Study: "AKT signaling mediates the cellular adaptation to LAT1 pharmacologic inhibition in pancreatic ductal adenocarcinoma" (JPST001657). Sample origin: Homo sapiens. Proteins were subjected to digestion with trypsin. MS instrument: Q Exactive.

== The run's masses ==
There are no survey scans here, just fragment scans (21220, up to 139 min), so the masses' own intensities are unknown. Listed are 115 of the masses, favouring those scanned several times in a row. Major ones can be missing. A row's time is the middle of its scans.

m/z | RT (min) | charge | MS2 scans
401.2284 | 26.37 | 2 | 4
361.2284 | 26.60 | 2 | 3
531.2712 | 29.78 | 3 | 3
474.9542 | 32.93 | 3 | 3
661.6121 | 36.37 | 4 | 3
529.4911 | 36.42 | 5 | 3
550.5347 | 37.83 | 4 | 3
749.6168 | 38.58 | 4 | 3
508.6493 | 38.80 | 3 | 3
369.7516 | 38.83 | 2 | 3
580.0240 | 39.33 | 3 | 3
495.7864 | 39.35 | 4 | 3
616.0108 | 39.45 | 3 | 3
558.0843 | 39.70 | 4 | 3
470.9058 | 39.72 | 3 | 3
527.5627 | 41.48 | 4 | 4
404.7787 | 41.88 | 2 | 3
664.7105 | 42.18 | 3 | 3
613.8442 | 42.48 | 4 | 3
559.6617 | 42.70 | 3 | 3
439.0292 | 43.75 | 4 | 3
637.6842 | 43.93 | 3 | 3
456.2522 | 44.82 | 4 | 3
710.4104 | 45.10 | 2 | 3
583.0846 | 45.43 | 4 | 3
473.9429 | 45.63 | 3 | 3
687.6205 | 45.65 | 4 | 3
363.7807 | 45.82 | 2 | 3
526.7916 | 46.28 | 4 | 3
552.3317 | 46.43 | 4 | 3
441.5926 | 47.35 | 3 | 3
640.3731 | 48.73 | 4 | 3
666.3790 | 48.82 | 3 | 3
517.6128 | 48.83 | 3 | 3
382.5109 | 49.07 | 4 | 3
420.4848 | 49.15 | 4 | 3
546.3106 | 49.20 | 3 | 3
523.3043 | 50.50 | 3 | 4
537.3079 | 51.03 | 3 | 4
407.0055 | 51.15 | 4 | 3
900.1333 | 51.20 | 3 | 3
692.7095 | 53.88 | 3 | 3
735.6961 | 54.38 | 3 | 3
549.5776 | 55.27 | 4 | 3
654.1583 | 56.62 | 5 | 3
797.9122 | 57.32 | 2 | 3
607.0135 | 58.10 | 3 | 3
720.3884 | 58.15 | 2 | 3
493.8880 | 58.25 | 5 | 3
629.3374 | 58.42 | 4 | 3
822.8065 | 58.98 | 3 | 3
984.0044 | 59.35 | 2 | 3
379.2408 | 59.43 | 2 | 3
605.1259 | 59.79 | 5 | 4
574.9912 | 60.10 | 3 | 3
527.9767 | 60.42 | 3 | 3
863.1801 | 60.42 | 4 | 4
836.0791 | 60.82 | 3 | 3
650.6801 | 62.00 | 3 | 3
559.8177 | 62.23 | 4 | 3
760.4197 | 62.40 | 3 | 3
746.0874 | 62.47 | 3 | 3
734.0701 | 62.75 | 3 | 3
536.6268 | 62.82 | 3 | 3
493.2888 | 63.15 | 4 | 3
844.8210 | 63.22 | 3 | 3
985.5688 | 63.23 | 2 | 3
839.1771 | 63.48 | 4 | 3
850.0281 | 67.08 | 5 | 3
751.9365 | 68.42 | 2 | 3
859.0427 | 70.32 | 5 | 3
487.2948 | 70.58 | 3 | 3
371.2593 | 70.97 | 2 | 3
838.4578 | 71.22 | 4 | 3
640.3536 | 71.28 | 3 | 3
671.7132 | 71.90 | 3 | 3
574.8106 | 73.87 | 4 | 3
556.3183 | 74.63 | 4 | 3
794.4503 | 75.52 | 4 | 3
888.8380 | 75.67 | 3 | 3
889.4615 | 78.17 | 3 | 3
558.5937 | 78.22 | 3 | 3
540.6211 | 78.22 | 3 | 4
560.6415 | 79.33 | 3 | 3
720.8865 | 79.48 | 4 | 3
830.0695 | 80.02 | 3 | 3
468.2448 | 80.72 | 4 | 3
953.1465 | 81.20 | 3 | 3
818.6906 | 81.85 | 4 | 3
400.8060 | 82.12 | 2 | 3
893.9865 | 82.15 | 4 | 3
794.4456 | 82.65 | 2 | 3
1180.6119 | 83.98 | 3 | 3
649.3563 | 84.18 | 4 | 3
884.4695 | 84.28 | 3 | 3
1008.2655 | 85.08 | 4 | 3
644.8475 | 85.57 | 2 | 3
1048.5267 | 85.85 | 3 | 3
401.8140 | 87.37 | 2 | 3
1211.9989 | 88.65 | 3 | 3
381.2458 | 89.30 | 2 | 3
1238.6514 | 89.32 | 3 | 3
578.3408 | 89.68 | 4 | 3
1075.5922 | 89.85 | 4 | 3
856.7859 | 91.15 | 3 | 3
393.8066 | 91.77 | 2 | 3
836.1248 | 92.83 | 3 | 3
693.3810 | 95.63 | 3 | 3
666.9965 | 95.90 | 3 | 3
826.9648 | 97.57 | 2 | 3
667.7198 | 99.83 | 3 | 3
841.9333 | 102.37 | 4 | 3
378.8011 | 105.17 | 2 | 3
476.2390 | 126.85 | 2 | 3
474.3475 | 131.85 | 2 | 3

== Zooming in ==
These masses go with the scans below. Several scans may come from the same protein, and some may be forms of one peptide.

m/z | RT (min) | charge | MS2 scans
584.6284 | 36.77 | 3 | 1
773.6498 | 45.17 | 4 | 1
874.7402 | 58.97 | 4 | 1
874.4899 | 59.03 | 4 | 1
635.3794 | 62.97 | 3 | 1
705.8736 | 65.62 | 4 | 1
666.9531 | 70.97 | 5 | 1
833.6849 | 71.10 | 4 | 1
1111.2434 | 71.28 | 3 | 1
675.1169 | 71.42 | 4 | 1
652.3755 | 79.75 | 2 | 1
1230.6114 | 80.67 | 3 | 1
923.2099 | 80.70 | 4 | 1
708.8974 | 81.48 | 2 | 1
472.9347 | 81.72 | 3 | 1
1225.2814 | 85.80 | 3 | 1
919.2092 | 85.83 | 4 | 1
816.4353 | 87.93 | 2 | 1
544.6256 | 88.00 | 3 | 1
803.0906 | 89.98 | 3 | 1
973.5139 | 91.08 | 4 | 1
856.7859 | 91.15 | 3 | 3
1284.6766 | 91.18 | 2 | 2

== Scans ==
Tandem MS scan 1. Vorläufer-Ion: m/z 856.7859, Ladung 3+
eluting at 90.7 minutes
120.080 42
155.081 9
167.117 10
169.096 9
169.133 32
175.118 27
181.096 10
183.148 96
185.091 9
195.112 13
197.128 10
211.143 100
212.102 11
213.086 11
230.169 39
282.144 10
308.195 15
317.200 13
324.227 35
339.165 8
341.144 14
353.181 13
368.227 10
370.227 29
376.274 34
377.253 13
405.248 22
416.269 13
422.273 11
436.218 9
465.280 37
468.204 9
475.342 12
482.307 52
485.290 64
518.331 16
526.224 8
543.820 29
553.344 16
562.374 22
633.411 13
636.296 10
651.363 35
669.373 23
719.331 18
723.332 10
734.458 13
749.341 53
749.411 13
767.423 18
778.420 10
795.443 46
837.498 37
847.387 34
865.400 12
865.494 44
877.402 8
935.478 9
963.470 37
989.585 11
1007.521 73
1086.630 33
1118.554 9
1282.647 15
Fragment matches: 120.080: imm. F, 175.118: y1, 230.169: cleaved tag, 282.144: internal-PSP, 308.195: internal-PPI, 317.200: b1, 324.227: internal-PLL, 341.144: internal-QPD, 368.227: y3-NH3, 416.269: b2, 465.280: y4-NH3, 482.307: y4, 485.290: b3-H3PO4, 526.224: internal-PDQNA, 553.344: y5, 669.373: b5-H3PO4, 749.341: b5-H2O, 778.420: y7-NH3, 795.443: y7, 865.494: b7-H3PO4, 935.478: a7, 963.470: b7, 1007.521: y9, 1118.554: y10-NH3, 1282.647: y11
ID: [TMT6plex]-SVS[Phospho]PSPVPLLFQPDQNAPPIR
Confidence: 0.95

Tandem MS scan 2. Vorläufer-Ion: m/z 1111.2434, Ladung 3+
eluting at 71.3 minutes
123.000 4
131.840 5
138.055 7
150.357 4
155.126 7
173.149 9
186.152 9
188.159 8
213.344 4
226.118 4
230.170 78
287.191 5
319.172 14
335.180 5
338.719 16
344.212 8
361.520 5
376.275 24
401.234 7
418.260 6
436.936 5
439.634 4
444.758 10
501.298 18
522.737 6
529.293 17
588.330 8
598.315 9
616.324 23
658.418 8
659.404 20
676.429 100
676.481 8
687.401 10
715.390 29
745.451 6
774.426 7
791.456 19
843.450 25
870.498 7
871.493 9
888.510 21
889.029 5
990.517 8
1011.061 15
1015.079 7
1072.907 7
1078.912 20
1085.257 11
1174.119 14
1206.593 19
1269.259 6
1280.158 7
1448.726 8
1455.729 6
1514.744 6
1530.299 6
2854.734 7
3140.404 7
Fragment matches: 230.170: cleaved tag, 287.191: b1, 338.719: y4^2, 344.212: b2, 376.275: y1, 401.234: b3, 444.758: y6^2, 501.298: a4, 529.293: b4, 588.330: a5, 598.315: b5-H2O, 616.324: b5, 658.418: y4-H2O, 659.404: y4-NH3, 676.429: y4, 687.401: a6, 715.390: b6, 774.426: y5-NH3, 791.456: y5, 843.450: b7, 870.498: y6-H2O, 888.510: y6, 990.517: b8, 1206.593: b10, 1448.726: b12, 1514.744: y23-NH3^2
ID: [TMT6plex]-GGGQSVQFTDIET[Phospho]LK[TMT6plex]QESPN[Deamidated]GSRK[TMT6plex]
Confidence: 0.90

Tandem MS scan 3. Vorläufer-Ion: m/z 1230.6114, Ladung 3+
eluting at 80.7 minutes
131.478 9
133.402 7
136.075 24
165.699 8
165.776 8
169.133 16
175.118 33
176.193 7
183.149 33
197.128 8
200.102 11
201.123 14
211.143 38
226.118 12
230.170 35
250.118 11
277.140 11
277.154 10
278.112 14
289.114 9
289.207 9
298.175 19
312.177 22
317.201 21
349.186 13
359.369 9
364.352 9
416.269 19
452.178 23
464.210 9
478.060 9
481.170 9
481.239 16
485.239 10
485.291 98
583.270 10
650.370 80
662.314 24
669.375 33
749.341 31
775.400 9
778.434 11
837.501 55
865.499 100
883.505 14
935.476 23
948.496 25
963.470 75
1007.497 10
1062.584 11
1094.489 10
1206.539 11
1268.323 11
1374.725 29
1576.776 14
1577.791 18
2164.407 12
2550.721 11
Fragment matches: 136.075: imm. Y, 169.133: internal-PV-CO, 175.118: y1, 183.149: internal-PL-CO, 197.128: internal-PV, 200.102: internal-AQ, 201.123: internal-LS, 211.143: internal-PL, 226.118: internal-QP, 230.170: cleaved tag, 250.118: internal-NY-CO, 277.154: internal-YI, 278.112: internal-NY, 289.114: internal-SSN, 289.207: a1, 298.175: internal-PLS, 312.177: y2, 317.201: b1, 416.269: b2, 452.178: internal-SSNY, 485.291: b3-H3PO4, 583.270: b3, 650.370: y5, 662.314: b4-H2O, 669.375: b5-H3PO4, 749.341: b5-H2O, 778.434: y6, 865.499: b7-H3PO4, 935.476: a7, 948.496: y8-CH4SO, 963.470: b7, 1374.725: y12-CH4SO, 1576.776: y14-CH4SO, 1577.791: y14-CH4SO+i
ID: [TMT6plex]-SVS[Phospho]PSPVPLSSNYIAQISN[Deamidated]GQQLM[Oxidation]SQPQLHR
Confidence: 0.35
Other contenders: [TMT6plex]-SVS[Phospho]PSPVPLSSNYIAQISNGQQLM[Oxidation]SQPQLHR with an M+1 precursor - 0.25; [TMT6plex]-SVS[Phospho]PSPVPLSSN[Deamidated]YIAQISNGQQLM[Oxidation]SQPQLHR - 0.15
The extra dalton could be deamidation or an isotope peak.

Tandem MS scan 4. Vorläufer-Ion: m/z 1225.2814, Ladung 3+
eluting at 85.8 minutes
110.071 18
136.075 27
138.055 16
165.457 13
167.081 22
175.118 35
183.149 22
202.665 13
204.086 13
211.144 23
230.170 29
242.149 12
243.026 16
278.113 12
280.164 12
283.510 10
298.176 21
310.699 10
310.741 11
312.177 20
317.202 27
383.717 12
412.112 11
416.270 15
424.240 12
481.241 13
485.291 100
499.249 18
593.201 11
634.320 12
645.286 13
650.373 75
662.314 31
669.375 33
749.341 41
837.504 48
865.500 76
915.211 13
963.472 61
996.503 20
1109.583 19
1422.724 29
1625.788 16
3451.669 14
Fragment matches: 110.071: imm. H, 136.075: imm. Y, 175.118: y1, 183.149: internal-PL-CO, 211.144: internal-PL, 230.170: cleaved tag, 242.149: internal-QI, 278.113: internal-NY, 280.164: internal-PLS-H2O, 298.176: internal-PLS, 312.177: y2, 317.202: b1, 416.270: b2, 485.291: b3-H3PO4, 499.249: internal-PLSSN, 650.373: y5, 662.314: b4-H2O, 669.375: b5-H3PO4, 749.341: b5-H2O, 865.500: b7-H3PO4, 963.472: b7, 996.503: y8, 1109.583: y9, 1422.724: y12
ID: [TMT6plex]-SVS[Phospho]PSPVPLSSNYIAQISN[Deamidated]GQQLMSQPQLHR
Confidence: 0.60
Other contenders: [TMT6plex]-SVS[Phospho]PSPVPLSSNYIAQISNGQQLMSQPQLHR with an M+1 precursor - 0.20; [TMT6plex]-SVS[Phospho]PSPVPLSSN[Deamidated]YIAQISNGQQLMSQPQLHR - 0.10
The extra dalton could be deamidation or an isotope peak.

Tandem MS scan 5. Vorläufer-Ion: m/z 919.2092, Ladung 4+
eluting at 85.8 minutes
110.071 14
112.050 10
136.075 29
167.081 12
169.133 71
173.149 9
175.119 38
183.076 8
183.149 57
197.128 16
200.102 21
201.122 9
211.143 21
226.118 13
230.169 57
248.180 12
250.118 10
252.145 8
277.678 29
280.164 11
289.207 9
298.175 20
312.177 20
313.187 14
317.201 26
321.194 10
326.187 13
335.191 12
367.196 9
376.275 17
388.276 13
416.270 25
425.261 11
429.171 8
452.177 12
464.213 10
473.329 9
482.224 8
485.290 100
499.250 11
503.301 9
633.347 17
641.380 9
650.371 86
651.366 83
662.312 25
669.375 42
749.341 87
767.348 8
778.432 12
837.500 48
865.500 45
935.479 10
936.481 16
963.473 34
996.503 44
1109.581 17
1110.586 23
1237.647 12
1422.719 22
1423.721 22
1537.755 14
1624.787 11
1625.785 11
Fragment matches: 110.071: imm. H, 136.075: imm. Y, 169.133: internal-PV-CO, 175.119: y1, 183.149: internal-PL-CO, 197.128: internal-PV, 200.102: internal-AQ, 201.122: internal-LS, 211.143: internal-PL, 226.118: internal-QP, 230.169: cleaved tag, 280.164: internal-PLS-H2O, 289.207: a1, 298.175: internal-PLS, 312.177: y2, 313.187: internal-IAQ, 317.201: b1, 388.276: a2, 416.270: b2, 425.261: y3, 429.171: internal-N[Deamidated]GQQ, 452.177: internal-SSNY, 485.290: b3-H2O, 499.250: internal-PLSSN, 503.301: b3, 633.347: y5-NH3, 650.371: y5, 662.312: internal-PLSSNY, 669.375: b5-H3PO4, 749.341: b5-H2O, 767.348: b5, 778.432: y6, 865.500: b7-H3PO4, 935.479: a7, 963.473: b7, 996.503: y8, 1109.581: y9, 1110.586: y9+i, 1237.647: y10, 1422.719: y12, 1423.721: y12+i, 1537.755: y13, 1624.787: b13, 1625.785: b13+i
ID: [TMT6plex]-SVSPS[Phospho]PVPLSSNYIAQISN[Deamidated]GQQLMSQPQLHR
Confidence: 0.85

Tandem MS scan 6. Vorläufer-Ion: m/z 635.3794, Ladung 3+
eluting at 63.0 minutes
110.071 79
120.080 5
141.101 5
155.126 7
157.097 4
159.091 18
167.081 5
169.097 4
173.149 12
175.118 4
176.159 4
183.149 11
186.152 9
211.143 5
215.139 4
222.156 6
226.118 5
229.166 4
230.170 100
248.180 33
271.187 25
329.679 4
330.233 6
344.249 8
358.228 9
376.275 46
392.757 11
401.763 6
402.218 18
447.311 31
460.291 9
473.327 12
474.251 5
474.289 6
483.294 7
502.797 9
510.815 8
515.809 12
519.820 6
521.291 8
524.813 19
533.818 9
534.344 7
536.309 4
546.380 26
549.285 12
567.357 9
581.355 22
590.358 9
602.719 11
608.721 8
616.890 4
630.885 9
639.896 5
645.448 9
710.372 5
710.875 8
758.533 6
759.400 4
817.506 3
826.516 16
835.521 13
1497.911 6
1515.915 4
Fragment matches: 230.170: cleaved tag, 330.233: a1, 358.228: b1, 376.275: y1, 392.757: b3-H3PO4^2, 447.311: y2, 474.289: b4-H3PO4^2, 524.813: b5-H3PO4^2, 546.380: y3, 581.355: b6-H3PO4^2, 602.719: prec-H3PO4^3, 630.885: b7-H3PO4^2, 645.448: y4, 758.533: y5
ID: [TMT6plex]-QK[TMT6plex]S[Phospho]YTLVVAK[TMT6plex]
Confidence: 0.65
Other contenders: [TMT6plex]-QK[TMT6plex]SYT[Phospho]LVVAK[TMT6plex] - 0.35
The doubt is over which residue is modified.

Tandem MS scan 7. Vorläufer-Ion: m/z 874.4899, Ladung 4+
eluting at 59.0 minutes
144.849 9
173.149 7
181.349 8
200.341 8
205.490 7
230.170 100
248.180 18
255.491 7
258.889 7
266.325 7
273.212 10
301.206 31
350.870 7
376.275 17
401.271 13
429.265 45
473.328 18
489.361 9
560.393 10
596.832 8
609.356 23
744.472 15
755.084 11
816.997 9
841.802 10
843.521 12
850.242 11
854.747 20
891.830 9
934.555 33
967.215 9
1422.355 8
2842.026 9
Fragment matches: 230.170: cleaved tag, 273.212: a1, 301.206: b1, 376.275: y1, 401.271: a2, 429.265: b2, 489.361: y2, 560.393: y3, 609.356: b4-H3PO4, 744.472: y9^2, 843.521: y11^2, 934.555: y6
ID: [TMT6plex]-AQPT[Phospho]PSSSATQSK[TMT6plex]PTPVK[TMT6plex]PNYALK[TMT6plex]
Confidence: 0.65
Other contenders: [TMT6plex]-AQPTPSS[Phospho]SATQSK[TMT6plex]PTPVK[TMT6plex]PNYALK[TMT6plex] - 0.05; [TMT6plex]-AQPTPS[Phospho]SSATQSK[TMT6plex]PTPVK[TMT6plex]PNYALK[TMT6plex] - 0.05; [TMT6plex]-AQPTPSSS[Phospho]ATQSK[TMT6plex]PTPVK[TMT6plex]PNYALK[TMT6plex] - 0.05
The doubt is over which residue is modified.

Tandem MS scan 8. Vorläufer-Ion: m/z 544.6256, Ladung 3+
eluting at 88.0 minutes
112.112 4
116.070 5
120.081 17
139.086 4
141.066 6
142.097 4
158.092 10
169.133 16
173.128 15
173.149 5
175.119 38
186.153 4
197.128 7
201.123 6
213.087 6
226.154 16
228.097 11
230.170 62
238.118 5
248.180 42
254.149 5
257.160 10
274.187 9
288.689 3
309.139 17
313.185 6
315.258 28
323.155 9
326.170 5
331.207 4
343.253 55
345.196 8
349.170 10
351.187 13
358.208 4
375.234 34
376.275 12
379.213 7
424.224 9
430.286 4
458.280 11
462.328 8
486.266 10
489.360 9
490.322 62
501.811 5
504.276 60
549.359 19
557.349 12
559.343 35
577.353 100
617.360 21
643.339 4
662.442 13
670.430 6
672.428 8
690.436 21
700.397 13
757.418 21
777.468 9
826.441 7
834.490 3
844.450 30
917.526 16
Fragment matches: 120.081: imm. F, 158.092: y1-NH3, 173.128: internal-SL-CO, 175.119: y1, 201.123: internal-SL, 230.170: cleaved tag, 257.160: y2-NH3, 274.187: y2, 315.258: a1, 343.253: b1, 358.208: y3-NH3, 375.234: y3, 379.213: y7-H3PO4^2, 462.328: a2, 486.266: y4-H2O, 490.322: b2, 504.276: y4, 549.359: a3, 559.343: b3-H2O, 577.353: b3, 617.360: y5, 662.442: a4, 672.428: b4-H2O, 690.436: b4, 700.397: y6-H3PO4, 757.418: y7-H3PO4, 777.468: b5, 834.490: b6, 844.450: y8-H3PO4, 917.526: b7-H3PO4
ID: [TMT6plex]-IFSLSGT[Phospho]LETVR
Confidence: 0.99

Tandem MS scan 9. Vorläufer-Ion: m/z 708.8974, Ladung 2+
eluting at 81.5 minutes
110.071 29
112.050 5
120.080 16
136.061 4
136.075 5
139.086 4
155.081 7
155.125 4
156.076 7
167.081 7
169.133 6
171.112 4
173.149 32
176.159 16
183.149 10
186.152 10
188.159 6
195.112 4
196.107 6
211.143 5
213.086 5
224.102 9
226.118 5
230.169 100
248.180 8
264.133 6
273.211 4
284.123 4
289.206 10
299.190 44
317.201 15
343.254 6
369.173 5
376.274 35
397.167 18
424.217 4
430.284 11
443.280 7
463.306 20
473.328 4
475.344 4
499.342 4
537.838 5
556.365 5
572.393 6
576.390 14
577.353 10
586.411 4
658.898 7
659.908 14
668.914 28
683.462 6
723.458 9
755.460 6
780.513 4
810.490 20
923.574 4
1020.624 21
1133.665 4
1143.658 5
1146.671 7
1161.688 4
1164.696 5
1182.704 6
Fragment matches: 120.080: imm. F, 230.169: cleaved tag, 369.173: a1, 376.274: y1, 397.167: b1, 463.306: y2, 576.390: y3, 659.908: prec-H3PO4^2, 723.458: y4, 810.490: y5, 923.574: y6, 1020.624: y7
ID: [TMT6plex]-S[Phospho]PISFLSK[TMT6plex]
Confidence: 0.99

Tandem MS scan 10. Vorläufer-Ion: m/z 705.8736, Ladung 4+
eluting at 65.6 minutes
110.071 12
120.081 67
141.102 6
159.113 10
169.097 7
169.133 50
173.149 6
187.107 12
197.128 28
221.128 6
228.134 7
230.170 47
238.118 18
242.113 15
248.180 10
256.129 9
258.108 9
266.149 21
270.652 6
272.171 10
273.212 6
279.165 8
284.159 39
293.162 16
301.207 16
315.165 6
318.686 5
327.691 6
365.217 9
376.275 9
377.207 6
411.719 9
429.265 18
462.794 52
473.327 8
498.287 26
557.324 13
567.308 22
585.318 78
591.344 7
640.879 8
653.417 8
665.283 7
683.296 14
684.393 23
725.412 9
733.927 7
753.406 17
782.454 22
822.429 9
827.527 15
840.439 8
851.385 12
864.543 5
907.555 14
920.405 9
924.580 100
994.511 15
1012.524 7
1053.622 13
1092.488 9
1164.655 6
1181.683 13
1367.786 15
Fragment matches: 120.081: imm. F, 141.102: internal-PA-CO, 159.113: internal-VS-CO, 169.097: internal-PA, 169.133: internal-PV-CO, 187.107: internal-VS, 197.128: internal-PV, 228.134: internal-VQ, 230.170: cleaved tag, 238.118: internal-SPA-H2O, 256.129: internal-SPA, 258.108: internal-QE, 266.149: internal-PVS-H2O, 272.171: y2, 273.212: a1, 284.159: internal-PVS, 301.207: b1, 315.165: internal-SVQ, 429.265: b2, 462.794: y6^2, 498.287: b3-H3PO4, 585.318: b4-H3PO4, 591.344: y8^2, 640.879: y9^2, 653.417: internal-PPTK[TMT6plex], 665.283: b4-H2O, 683.296: b4, 684.393: y10^2, 725.412: y11-NH3^2, 733.927: y11^2, 753.406: b6-H3PO4, 782.454: y12^2, 827.527: y5, 840.439: b7-H3PO4, 851.385: b6, 907.555: y6-NH3, 920.405: b7-H2O, 924.580: y6, 1012.524: b9-H3PO4, 1053.622: y7, 1092.488: b9-H2O, 1164.655: y8-NH3, 1181.683: y8, 1367.786: y10
ID: [TMT6plex]-AQS[Phospho]SPASATFPVSVQEPPTK[TMT6plex]PR
Confidence: 0.75
Other contenders: [TMT6plex]-AQSS[Phospho]PASATFPVSVQEPPTK[TMT6plex]PR - 0.20
The doubt is over which residue is modified.

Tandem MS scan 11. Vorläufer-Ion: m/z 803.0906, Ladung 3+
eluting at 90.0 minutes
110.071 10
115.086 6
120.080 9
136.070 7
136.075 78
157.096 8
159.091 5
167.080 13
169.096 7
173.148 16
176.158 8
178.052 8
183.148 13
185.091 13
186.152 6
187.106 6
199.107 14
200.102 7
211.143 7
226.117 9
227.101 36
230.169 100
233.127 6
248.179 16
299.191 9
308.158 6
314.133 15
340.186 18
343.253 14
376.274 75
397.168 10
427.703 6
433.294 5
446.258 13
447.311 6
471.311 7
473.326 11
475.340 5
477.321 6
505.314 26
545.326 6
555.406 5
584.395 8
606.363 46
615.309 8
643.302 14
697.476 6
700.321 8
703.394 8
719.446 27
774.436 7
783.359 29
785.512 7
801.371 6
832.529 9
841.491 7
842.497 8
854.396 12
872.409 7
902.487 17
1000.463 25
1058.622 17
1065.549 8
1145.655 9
Fragment matches: 120.080: imm. F, 136.075: imm. Y, 157.096: internal-VG, 167.080: internal-SP-H2O, 169.096: internal-VS-H2O, 185.091: internal-SP, 187.106: internal-VS, 199.107: internal-PE-CO, 200.102: internal-AQ, 227.101: internal-PE, 230.169: cleaved tag, 314.133: internal-SPE, 340.186: internal-PEL, 376.274: y1, 397.168: b1, 446.258: b2-H3PO4, 505.314: y2, 545.326: b3-H3PO4, 606.363: y3, 615.309: a3, 643.302: b3, 700.321: b4, 703.394: b5-H3PO4, 719.446: y4, 774.436: b6-H3PO4, 783.359: b5-H2O, 801.371: b5, 832.529: y5, 854.396: b6-H2O, 872.409: b6, 902.487: b7-H3PO4, 1000.463: b7, 1058.622: y7, 1065.549: b8-H3PO4, 1145.655: y8
ID: [TMT6plex]-S[Phospho]FVGTAQYVSPELLTEK[TMT6plex]
Confidence: 0.99

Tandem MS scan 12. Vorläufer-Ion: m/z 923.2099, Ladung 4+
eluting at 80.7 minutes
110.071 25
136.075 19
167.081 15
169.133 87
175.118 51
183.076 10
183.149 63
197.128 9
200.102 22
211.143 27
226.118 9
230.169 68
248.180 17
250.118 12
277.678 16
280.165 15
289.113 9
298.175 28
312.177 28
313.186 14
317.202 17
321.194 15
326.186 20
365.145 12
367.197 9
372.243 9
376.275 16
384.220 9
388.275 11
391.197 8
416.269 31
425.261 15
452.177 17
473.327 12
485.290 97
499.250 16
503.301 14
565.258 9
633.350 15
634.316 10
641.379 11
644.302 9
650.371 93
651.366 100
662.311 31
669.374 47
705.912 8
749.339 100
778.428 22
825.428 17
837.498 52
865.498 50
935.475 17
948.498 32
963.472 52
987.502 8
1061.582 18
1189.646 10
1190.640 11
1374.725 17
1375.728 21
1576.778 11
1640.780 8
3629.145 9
Relative to scan 5, the neutral mass is about 16.00 Da heavier. Recurring here: scan 5's b2, b3, b7, y1, y2, y3, y5 and y6.
Fragment matches: 110.071: imm. H, 136.075: imm. Y, 169.133: internal-PV-CO, 175.118: y1, 183.149: internal-PL-CO, 197.128: internal-PV, 200.102: internal-AQ, 211.143: internal-PL, 226.118: internal-QP, 230.169: cleaved tag, 280.165: internal-PLS-H2O, 289.113: internal-SSN, 298.175: internal-PLS, 312.177: y2, 313.186: internal-IAQ, 317.202: b1, 365.145: internal-SNY, 388.275: a2, 391.197: internal-NYI, 416.269: b2, 425.261: y3, 452.177: internal-SSNY, 485.290: b3-H2O, 499.250: internal-PLSSN, 503.301: b3, 633.350: y5-NH3, 650.371: y5, 662.311: internal-PLSSNY, 669.374: b5-H3PO4, 749.339: b5-H2O, 778.428: y6, 865.498: b7-H3PO4, 935.475: a7, 948.498: y8-CH4SO, 963.472: b7, 1061.582: y9-CH4SO, 1189.646: y10-CH4SO, 1190.640: y10-CH4SO+i, 1374.725: y12-CH4SO, 1375.728: y12-CH4SO+i, 1576.778: y14-CH4SO, 1640.780: y14
ID: [TMT6plex]-SVSPS[Phospho]PVPLSSNYIAQISN[Deamidated]GQQLM[Oxidation]SQPQLHR
Confidence: 0.70
Other contenders: [TMT6plex]-SVSPS[Phospho]PVPLSSNYIAQISNGQQ[Deamidated]LM[Oxidation]SQPQLHR - 0.05; [TMT6plex]-SVSPS[Phospho]PVPLSSNYIAQISNGQ[Deamidated]QLM[Oxidation]SQPQLHR - 0.05

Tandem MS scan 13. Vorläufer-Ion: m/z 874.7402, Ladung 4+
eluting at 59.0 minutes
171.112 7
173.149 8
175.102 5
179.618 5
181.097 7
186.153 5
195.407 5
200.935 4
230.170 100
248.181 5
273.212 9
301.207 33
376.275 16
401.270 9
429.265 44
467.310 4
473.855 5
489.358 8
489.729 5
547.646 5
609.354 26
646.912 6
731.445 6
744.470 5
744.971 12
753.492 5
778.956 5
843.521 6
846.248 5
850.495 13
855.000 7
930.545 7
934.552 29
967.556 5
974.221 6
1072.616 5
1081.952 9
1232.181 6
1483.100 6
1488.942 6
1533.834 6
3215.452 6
Fragment matches: 230.170: cleaved tag, 273.212: a1, 301.207: b1, 376.275: y1, 401.270: a2, 429.265: b2, 489.358: y2, 609.354: b4-H3PO4, 744.470: y9^2, 744.971: y9^2+i, 843.521: y11^2, 934.552: y6, 1533.834: y22^2
ID: [TMT6plex]-AQPT[Phospho]PSSSATQSK[TMT6plex]PTPVK[TMT6plex]PNYALK[TMT6plex] with an M+1 precursor
Confidence: 0.70
Other contenders: [TMT6plex]-AQPTPS[Phospho]SSATQSK[TMT6plex]PTPVK[TMT6plex]PNYALK[TMT6plex] with an M+1 precursor - 0.05; [TMT6plex]-AQPTPSS[Phospho]SATQSK[TMT6plex]PTPVK[TMT6plex]PNYALK[TMT6plex] with an M+1 precursor - 0.05
The doubt is over which residue is modified.

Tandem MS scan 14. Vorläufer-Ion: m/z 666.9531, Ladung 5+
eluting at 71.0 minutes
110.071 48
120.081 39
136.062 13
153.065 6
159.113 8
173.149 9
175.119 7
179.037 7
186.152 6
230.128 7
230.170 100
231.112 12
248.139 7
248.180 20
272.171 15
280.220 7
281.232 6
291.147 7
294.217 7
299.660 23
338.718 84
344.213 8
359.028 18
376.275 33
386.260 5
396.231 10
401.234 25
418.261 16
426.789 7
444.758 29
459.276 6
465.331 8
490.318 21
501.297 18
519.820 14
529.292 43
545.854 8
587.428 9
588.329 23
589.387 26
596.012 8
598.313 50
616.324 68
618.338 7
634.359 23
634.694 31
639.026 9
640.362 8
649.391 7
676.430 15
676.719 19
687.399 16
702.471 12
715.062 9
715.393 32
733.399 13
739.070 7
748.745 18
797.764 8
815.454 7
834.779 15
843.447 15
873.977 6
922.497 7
Relative to scan 2, this peptide measures about 0.98 Da lighter. Recurring here: that scan's b3, b4, b5, b6, b7, y1, y4 and y4^2.
Fragment matches: 120.081: imm. F, 230.170: cleaved tag, 338.718: y4^2, 344.213: b2, 376.275: y1, 401.234: b3, 501.297: a4, 529.292: b4, 588.329: a5, 598.313: b5-H2O, 616.324: b5, 676.430: y4, 687.399: a6, 715.393: b6, 815.454: a7, 843.447: b7
ID: [TMT6plex]-GGGQSVQFTDIETLK[TMT6plex]QES[Phospho]PNGSRK[TMT6plex]
Confidence: 0.60
Other contenders: [TMT6plex]-GGGQSVQFT[Phospho]DIETLK[TMT6plex]QESPNGSRK[TMT6plex] - 0.15; [TMT6plex]-GGGQSVQFTDIET[Phospho]LK[TMT6plex]QESPNGSRK[TMT6plex] - 0.15
The doubt is over which residue is modified.

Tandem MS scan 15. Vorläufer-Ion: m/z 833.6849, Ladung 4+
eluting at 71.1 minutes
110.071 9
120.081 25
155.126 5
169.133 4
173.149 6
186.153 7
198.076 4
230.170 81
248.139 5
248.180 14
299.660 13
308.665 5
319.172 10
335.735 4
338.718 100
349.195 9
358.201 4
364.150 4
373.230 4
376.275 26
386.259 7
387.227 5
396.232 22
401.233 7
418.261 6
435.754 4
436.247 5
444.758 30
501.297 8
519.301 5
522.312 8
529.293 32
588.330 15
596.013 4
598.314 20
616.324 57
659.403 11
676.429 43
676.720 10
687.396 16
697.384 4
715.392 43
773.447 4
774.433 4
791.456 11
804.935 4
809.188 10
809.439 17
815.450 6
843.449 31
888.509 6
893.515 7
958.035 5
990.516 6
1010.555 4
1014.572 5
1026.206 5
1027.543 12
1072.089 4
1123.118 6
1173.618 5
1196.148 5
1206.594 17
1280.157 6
The same neutral mass as scan 2, in a different charge state and at about the same time. A modification may sit on another residue here, which would move the fragments between the two sites. Recurring here: scan 2's b8, b10, y1, y4, y4^2, y5, y6 and y6^2.
Fragment matches: 120.081: imm. F, 230.170: cleaved tag, 338.718: y4^2, 364.150: internal-FTD, 376.275: y1, 387.227: y5-H2O^2, 396.232: y5^2, 401.233: b3, 435.754: y6-H2O^2, 436.247: y6-NH3^2, 444.758: y6^2, 501.297: a4, 529.293: b4, 588.330: a5, 598.314: b5-H2O, 616.324: b5, 659.403: y4-NH3, 676.429: y4, 687.396: a6, 697.384: b6-H2O, 715.392: b6, 773.447: y5-H2O, 774.433: y5-NH3, 791.456: y5, 809.188: prec-H3PO4^4, 809.439: prec-H3PO4^4+i, 815.450: a7, 843.449: b7, 888.509: y6, 893.515: y12-H3PO4^2, 958.035: y13-H3PO4^2, 990.516: b8, 1010.555: b15^2, 1014.572: y14-H3PO4^2, 1072.089: y15-H3PO4^2, 1173.618: b18-H3PO4^2, 1196.148: y17-H3PO4^2, 1206.594: b10
ID: [TMT6plex]-GGGQSVQFTDIETLK[TMT6plex]QES[Phospho]PN[Deamidated]GSRK[TMT6plex]
Confidence: 0.90

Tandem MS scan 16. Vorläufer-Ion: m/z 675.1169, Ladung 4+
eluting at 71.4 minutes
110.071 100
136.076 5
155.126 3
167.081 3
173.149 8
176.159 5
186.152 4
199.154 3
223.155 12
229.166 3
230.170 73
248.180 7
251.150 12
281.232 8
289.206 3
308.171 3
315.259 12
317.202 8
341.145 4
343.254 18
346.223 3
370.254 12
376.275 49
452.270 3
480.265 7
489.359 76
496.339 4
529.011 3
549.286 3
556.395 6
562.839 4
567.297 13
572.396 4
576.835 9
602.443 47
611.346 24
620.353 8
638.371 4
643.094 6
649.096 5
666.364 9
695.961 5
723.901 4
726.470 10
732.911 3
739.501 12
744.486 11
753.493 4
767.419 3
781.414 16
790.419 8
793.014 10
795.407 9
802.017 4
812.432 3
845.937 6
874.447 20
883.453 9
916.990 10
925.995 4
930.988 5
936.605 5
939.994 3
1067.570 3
Fragment matches: 110.071: imm. H, 136.076: imm. Y, 223.155: internal-LH-CO, 230.170: cleaved tag, 251.150: internal-LH, 289.206: a1, 308.171: internal-GLH, 317.202: b1, 341.145: internal-PQD, 370.254: y4^2, 376.275: y1, 452.270: a2, 480.265: b2, 489.359: y2, 549.286: b3-H2O, 567.297: b3, 576.835: b6^2, 602.443: y3, 611.346: b7-H3PO4^2, 638.371: a4, 666.364: b4, 723.901: b9-H3PO4^2, 739.501: y4, 781.414: b10-H3PO4^2, 795.407: b5, 845.937: b11-H3PO4^2, 874.447: b12-H3PO4^2, 930.988: b13-H3PO4^2
ID: [TMT6plex]-SYSVEK[TMT6plex]S[Phospho]PQDEGLHLLK[TMT6plex]
Confidence: 0.99

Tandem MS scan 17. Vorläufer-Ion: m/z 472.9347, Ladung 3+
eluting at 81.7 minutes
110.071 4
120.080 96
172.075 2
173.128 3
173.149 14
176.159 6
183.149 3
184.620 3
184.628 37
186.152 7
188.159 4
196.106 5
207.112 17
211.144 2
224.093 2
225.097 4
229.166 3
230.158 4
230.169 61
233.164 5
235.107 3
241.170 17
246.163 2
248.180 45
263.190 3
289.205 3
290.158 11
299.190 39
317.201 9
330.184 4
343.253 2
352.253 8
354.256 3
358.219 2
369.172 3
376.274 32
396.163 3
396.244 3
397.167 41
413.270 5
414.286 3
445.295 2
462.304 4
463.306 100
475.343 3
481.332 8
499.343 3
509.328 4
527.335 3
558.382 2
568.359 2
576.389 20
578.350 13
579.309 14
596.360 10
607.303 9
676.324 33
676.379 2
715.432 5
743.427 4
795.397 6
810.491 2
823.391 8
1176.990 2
Same neutral mass as scan 9, in a different charge state and at about the same time. Recurring here: that scan's b1, y1, y2, y3 and y5.
Fragment matches: 120.080: imm. F, 183.149: internal-PI-CO, 207.112: internal-SF-CO, 211.144: internal-PI, 230.169: cleaved tag, 235.107: internal-SF, 369.172: a1, 376.274: y1, 396.244: b2-H3PO4, 397.167: b1, 445.295: y2-H2O, 463.306: y2, 509.328: b3-H3PO4, 558.382: y3-H2O, 576.389: y3, 579.309: a3, 596.360: b4-H3PO4, 607.303: b3, 676.324: b4-H2O, 743.427: b5-H3PO4, 810.491: y5, 823.391: b5-H2O
ID: [TMT6plex]-S[Phospho]PISFLSK[TMT6plex]
Confidence: 0.99

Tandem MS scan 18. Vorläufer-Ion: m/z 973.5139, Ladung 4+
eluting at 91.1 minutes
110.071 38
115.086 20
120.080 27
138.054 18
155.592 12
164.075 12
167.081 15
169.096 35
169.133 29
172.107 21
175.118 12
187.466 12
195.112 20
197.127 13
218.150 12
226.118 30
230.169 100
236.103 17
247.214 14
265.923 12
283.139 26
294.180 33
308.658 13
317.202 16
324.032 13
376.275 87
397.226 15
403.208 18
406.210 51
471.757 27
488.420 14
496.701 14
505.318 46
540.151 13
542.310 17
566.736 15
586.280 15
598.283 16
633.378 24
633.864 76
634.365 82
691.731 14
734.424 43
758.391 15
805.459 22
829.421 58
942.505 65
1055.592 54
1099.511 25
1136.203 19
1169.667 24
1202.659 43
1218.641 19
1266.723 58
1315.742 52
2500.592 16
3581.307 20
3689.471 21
Fragment matches: 110.071: imm. H, 120.080: imm. F, 169.096: internal-PA, 169.133: internal-PV-CO, 195.112: internal-PP, 197.127: internal-PV, 226.118: internal-PQ, 230.169: cleaved tag, 283.139: internal-GPQ, 294.180: internal-PPV, 317.202: b1, 376.275: y1, 505.318: y2, 542.310: b3, 598.283: internal-PAATQE, 633.378: y3, 633.864: y10^2, 634.365: y10^2+i, 734.424: y4, 758.391: b5, 805.459: y5, 829.421: b6, 942.505: b7, 1055.592: b8, 1169.667: y9, 1202.659: b9, 1266.723: y10, 1315.742: b10
ID: [TMT6plex]-SPQESALLFIPVHS[Phospho]PSTEGPQLPPVPAATQEK[TMT6plex]
Confidence: 0.65
Other contenders: [TMT6plex]-SPQESALLFIPVHSPS[Phospho]TEGPQLPPVPAATQEK[TMT6plex] - 0.15; [TMT6plex]-SPQESALLFIPVHSPST[Phospho]EGPQLPPVPAATQEK[TMT6plex] - 0.10
The doubt is over which residue is modified.

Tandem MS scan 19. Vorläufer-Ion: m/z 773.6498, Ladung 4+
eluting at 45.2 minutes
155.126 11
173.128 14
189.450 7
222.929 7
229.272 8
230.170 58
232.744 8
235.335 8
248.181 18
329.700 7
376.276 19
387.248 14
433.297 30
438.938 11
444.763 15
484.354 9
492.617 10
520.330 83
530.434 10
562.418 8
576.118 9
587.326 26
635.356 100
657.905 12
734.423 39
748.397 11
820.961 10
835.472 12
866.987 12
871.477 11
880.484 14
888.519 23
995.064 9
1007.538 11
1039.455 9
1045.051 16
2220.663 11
Fragment matches: 230.170: cleaved tag, 376.276: y1, 387.248: b3^2, 433.297: y2, 444.763: b4^2, 520.330: y3, 635.356: y4, 657.905: b6-H3PO4^2, 734.423: y5, 835.472: y6, 880.484: b10-H3PO4^2, 888.519: b4
ID: [TMT6plex]-K[TMT6plex]ADDK[TMT6plex]S[Phospho]C[Carbamidomethyl]PSTPSSGATVDSGK[TMT6plex]
Confidence: 0.75
Other contenders: [TMT6plex]-K[TMT6plex]ADDK[TMT6plex]SC[Carbamidomethyl]PST[Phospho]PSSGATVDSGK[TMT6plex] - 0.15; [TMT6plex]-K[TMT6plex]ADDK[TMT6plex]SC[Carbamidomethyl]PS[Phospho]TPSSGATVDSGK[TMT6plex] - 0.05
The doubt is over which residue is modified.

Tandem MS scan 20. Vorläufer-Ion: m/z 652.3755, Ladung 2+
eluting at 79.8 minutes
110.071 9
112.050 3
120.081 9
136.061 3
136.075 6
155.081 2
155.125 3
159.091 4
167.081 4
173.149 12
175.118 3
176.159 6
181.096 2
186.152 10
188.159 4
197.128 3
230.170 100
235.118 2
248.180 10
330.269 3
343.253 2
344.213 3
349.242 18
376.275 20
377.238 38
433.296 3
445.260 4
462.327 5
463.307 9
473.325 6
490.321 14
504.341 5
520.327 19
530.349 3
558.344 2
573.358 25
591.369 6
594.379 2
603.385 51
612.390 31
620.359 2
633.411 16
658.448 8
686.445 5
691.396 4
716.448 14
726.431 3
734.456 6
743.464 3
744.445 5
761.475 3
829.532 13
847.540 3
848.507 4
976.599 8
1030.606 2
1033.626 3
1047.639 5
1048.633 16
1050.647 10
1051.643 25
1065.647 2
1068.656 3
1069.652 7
Fragment matches: 120.081: imm. F, 230.170: cleaved tag, 349.242: a1, 376.275: y1, 377.238: b1, 462.327: a2, 463.307: y2, 490.321: b2, 520.327: y3, 573.358: b3-H3PO4, 603.385: prec-H3PO4^2, 633.411: y4, 686.445: b4-H3PO4, 716.448: y5-H3PO4, 743.464: b5-H3PO4, 829.532: y6-H3PO4
ID: [TMT6plex]-FLT[Phospho]LGSK[TMT6plex]
Confidence: 0.99

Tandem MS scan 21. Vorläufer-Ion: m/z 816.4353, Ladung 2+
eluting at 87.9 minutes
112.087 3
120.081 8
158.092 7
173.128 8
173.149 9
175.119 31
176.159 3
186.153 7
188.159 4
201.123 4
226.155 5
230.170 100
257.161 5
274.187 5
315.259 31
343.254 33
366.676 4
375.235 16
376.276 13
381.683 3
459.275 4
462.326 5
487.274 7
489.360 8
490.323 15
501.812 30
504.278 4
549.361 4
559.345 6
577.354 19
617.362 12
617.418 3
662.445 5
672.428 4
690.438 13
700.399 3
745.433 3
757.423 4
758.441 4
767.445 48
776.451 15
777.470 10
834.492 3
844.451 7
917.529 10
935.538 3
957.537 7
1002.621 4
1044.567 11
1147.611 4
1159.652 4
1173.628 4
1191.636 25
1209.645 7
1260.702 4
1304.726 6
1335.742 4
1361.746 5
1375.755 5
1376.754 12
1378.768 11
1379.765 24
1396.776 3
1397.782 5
The same neutral mass as scan 8, at another charge and at about the same time. Shared peaks include scan 8's b4, b5, b6, y1, y2, y3, y4 and y5.
Fragment matches: 112.087: imm. R-NH3, 120.081: imm. F, 158.092: y1-NH3, 173.128: internal-SL-CO, 175.119: y1, 201.123: internal-SL, 230.170: cleaved tag, 257.161: y2-NH3, 274.187: y2, 315.259: a1, 343.254: b1, 375.235: y3, 462.326: a2, 490.323: b2, 504.278: y4, 549.361: a3, 559.345: b3-H2O, 577.354: b3, 617.362: y5, 662.445: a4, 672.428: b4-H2O, 690.438: b4, 700.399: y6-H3PO4, 757.423: y7-H3PO4, 767.445: prec-H3PO4^2, 777.470: b5, 834.492: b6, 844.451: y8-H3PO4, 917.529: b7-H3PO4, 957.537: y9-H3PO4, 1044.567: y10-H3PO4, 1159.652: b9-H3PO4, 1191.636: y11-H3PO4, 1260.702: b10-H3PO4
ID: [TMT6plex]-IFSLSGT[Phospho]LETVR
Confidence: 0.99

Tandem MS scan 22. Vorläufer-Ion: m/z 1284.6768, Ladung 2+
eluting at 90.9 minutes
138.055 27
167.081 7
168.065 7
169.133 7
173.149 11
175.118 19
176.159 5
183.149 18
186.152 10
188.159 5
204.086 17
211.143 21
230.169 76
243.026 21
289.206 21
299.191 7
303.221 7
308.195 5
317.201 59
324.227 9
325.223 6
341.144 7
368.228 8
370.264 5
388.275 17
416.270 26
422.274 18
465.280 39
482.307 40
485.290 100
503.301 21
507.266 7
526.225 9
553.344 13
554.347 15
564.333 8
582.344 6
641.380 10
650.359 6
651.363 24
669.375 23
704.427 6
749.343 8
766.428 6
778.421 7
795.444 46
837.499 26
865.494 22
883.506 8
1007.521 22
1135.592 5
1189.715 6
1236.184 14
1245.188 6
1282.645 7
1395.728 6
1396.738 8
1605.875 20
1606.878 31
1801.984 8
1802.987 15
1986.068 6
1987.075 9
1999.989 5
Same neutral mass as scan 1, in a different charge state and at about the same time. The peaks in common include that scan's b1, b2, y1, y4, y5, y7, y9 and y11.
Fragment matches: 175.118: y1, 183.149: internal-PL-CO, 211.143: internal-PL, 230.169: cleaved tag, 289.206: a1, 308.195: internal-PPI, 317.201: b1, 324.227: internal-PLL, 341.144: internal-QPD, 368.228: y3-NH3, 388.275: a2, 416.270: b2, 465.280: y4-NH3, 482.307: y4, 485.290: b3-H3PO4, 526.225: internal-PDQNA, 553.344: y5, 582.344: b4-H3PO4, 650.359: y6-NH3, 669.375: b5-H3PO4, 749.343: b5-H2O, 766.428: b6-H3PO4, 778.421: y7-NH3, 795.444: y7, 865.494: b7-H3PO4, 1007.521: y9, 1135.592: y10, 1282.645: y11, 1395.728: y12, 1396.738: y12+i, 1605.875: y14, 1606.878: y14+i, 1801.984: y16, 1802.987: y16+i, 1986.068: y18, 1987.075: y18+i
ID: [TMT6plex]-SVS[Phospho]PSPVPLLFQPDQNAPPIR
Confidence: 0.55
Other contenders: [TMT6plex]-SVSPS[Phospho]PVPLLFQPDQNAPPIR - 0.40
The doubt is over which residue is modified.

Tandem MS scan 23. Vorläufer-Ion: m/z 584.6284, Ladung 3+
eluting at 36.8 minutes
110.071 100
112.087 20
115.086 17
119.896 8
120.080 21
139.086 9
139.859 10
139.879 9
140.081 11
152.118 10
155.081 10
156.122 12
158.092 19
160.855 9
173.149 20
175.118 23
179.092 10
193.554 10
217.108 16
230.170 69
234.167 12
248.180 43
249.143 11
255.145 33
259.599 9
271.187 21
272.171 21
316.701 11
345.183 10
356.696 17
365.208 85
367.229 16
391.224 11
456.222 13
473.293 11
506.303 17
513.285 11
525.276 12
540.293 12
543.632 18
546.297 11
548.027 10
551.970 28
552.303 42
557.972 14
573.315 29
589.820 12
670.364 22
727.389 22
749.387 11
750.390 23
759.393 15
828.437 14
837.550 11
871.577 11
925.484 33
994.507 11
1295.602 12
Fragment matches: 110.071: imm. H, 112.087: imm. R-NH3, 120.080: imm. F, 155.081: internal-GP, 158.092: y1-NH3, 175.118: y1, 230.170: cleaved tag, 255.145: y2-NH3, 272.171: y2, 365.208: b4-H3PO4^2, 367.229: b1, 506.303: b2-NH3, 551.970: prec-H3PO4^3, 552.303: prec-H3PO4^3+i, 573.315: y5, 589.820: b9-H3PO4^2, 670.364: y6, 727.389: y7, 828.437: y8, 925.484: y9, 994.507: y10-H3PO4
ID: [TMT6plex]-HRHS[Phospho]PTGPPGFPR
Confidence: 0.99

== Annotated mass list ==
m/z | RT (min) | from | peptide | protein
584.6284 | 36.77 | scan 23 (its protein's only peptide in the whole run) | [TMT6plex]-HRHS[Phospho]PTGPPGFPR | RBM10 (rests on one peptide)
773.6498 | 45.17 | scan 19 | [TMT6plex]-K[TMT6plex]ADDK[TMT6plex]S[Phospho]C[Carbamidomethyl]PSTPSSGATVDSGK[TMT6plex] (site uncertain) | MICAL3
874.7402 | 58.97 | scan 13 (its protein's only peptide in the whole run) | [TMT6plex]-AQPT[Phospho]PSSSATQSK[TMT6plex]PTPVK[TMT6plex]PNYALK[TMT6plex] with an M+1 precursor (site uncertain) | WDR5 (rests on one peptide)
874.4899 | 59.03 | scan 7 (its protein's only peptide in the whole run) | [TMT6plex]-AQPT[Phospho]PSSSATQSK[TMT6plex]PTPVK[TMT6plex]PNYALK[TMT6plex] (uncertain) | WDR5, if the peptide is right (rests on one peptide)
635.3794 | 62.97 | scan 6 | [TMT6plex]-QK[TMT6plex]S[Phospho]YTLVVAK[TMT6plex] (site uncertain) | EPB41L2
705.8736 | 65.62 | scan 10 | [TMT6plex]-AQS[Phospho]SPASATFPVSVQEPPTK[TMT6plex]PR (site uncertain) | HDAC4
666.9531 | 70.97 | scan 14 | [TMT6plex]-GGGQSVQFTDIETLK[TMT6plex]QES[Phospho]PNGSRK[TMT6plex] (site uncertain) | KIF23
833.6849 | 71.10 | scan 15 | [TMT6plex]-GGGQSVQFTDIETLK[TMT6plex]QES[Phospho]PN[Deamidated]GSRK[TMT6plex] | KIF23
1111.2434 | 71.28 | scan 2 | [TMT6plex]-GGGQSVQFTDIET[Phospho]LK[TMT6plex]QESPN[Deamidated]GSRK[TMT6plex] | KIF23
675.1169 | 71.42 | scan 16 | [TMT6plex]-SYSVEK[TMT6plex]S[Phospho]PQDEGLHLLK[TMT6plex] | MICAL3
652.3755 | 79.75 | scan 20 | [TMT6plex]-FLT[Phospho]LGSK[TMT6plex] | EPB41L2 (or a close relative)
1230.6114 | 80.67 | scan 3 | [TMT6plex]-SVS[Phospho]PSPVPLSSNYIAQISN[Deamidated]GQQLM[Oxidation]SQPQLHR (only a guess) | KIF23, if the peptide is right
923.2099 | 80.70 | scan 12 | [TMT6plex]-SVSPS[Phospho]PVPLSSNYIAQISN[Deamidated]GQQLM[Oxidation]SQPQLHR (uncertain) | KIF23
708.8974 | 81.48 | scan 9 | [TMT6plex]-S[Phospho]PISFLSK[TMT6plex] | MICAL3
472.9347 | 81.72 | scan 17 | [TMT6plex]-S[Phospho]PISFLSK[TMT6plex] | MICAL3
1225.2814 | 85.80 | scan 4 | [TMT6plex]-SVS[Phospho]PSPVPLSSNYIAQISN[Deamidated]GQQLMSQPQLHR (uncertain) | KIF23
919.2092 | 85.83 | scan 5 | [TMT6plex]-SVSPS[Phospho]PVPLSSNYIAQISN[Deamidated]GQQLMSQPQLHR | KIF23
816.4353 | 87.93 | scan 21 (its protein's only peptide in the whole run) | [TMT6plex]-IFSLSGT[Phospho]LETVR | POLDIP2 (rests on one peptide)
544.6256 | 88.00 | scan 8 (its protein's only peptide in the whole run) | [TMT6plex]-IFSLSGT[Phospho]LETVR | POLDIP2 (rests on one peptide)
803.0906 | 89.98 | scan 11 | [TMT6plex]-S[Phospho]FVGTAQYVSPELLTEK[TMT6plex] | PDPK1 (or a close relative)
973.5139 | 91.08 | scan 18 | [TMT6plex]-SPQESALLFIPVHS[Phospho]PSTEGPQLPPVPAATQEK[TMT6plex] (site uncertain) | MICAL3
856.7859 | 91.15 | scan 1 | [TMT6plex]-SVS[Phospho]PSPVPLLFQPDQNAPPIR | a variant or close relative of KIF23
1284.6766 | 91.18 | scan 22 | [TMT6plex]-SVS[Phospho]PSPVPLLFQPDQNAPPIR (site uncertain) | a variant or close relative of KIF23

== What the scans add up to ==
- Scans 1, 2, 4, 5, 12, 14, 15 and 22: 3 peptides of Kinesin-like protein KIF23 (KIF23, Q02241) or of its close relatives. Scan 3 may belong here too.
- Scans 6 and 20: 2 peptides of Band 4.1-like protein 2 (EPB41L2, O43491). These scans cover residues 85-94 and 508-514 of its 1005 residues. 1 of the peptides could also come from a close relative.
- Scans 9, 16, 17, 18 and 19: 4 peptides of [F-actin]-monooxygenase MICAL3 (MICAL3, Q7RTP6). These scans cover residues 649-656, 1160-1191, 1365-1381 and 1754-1774 of its 2002 residues.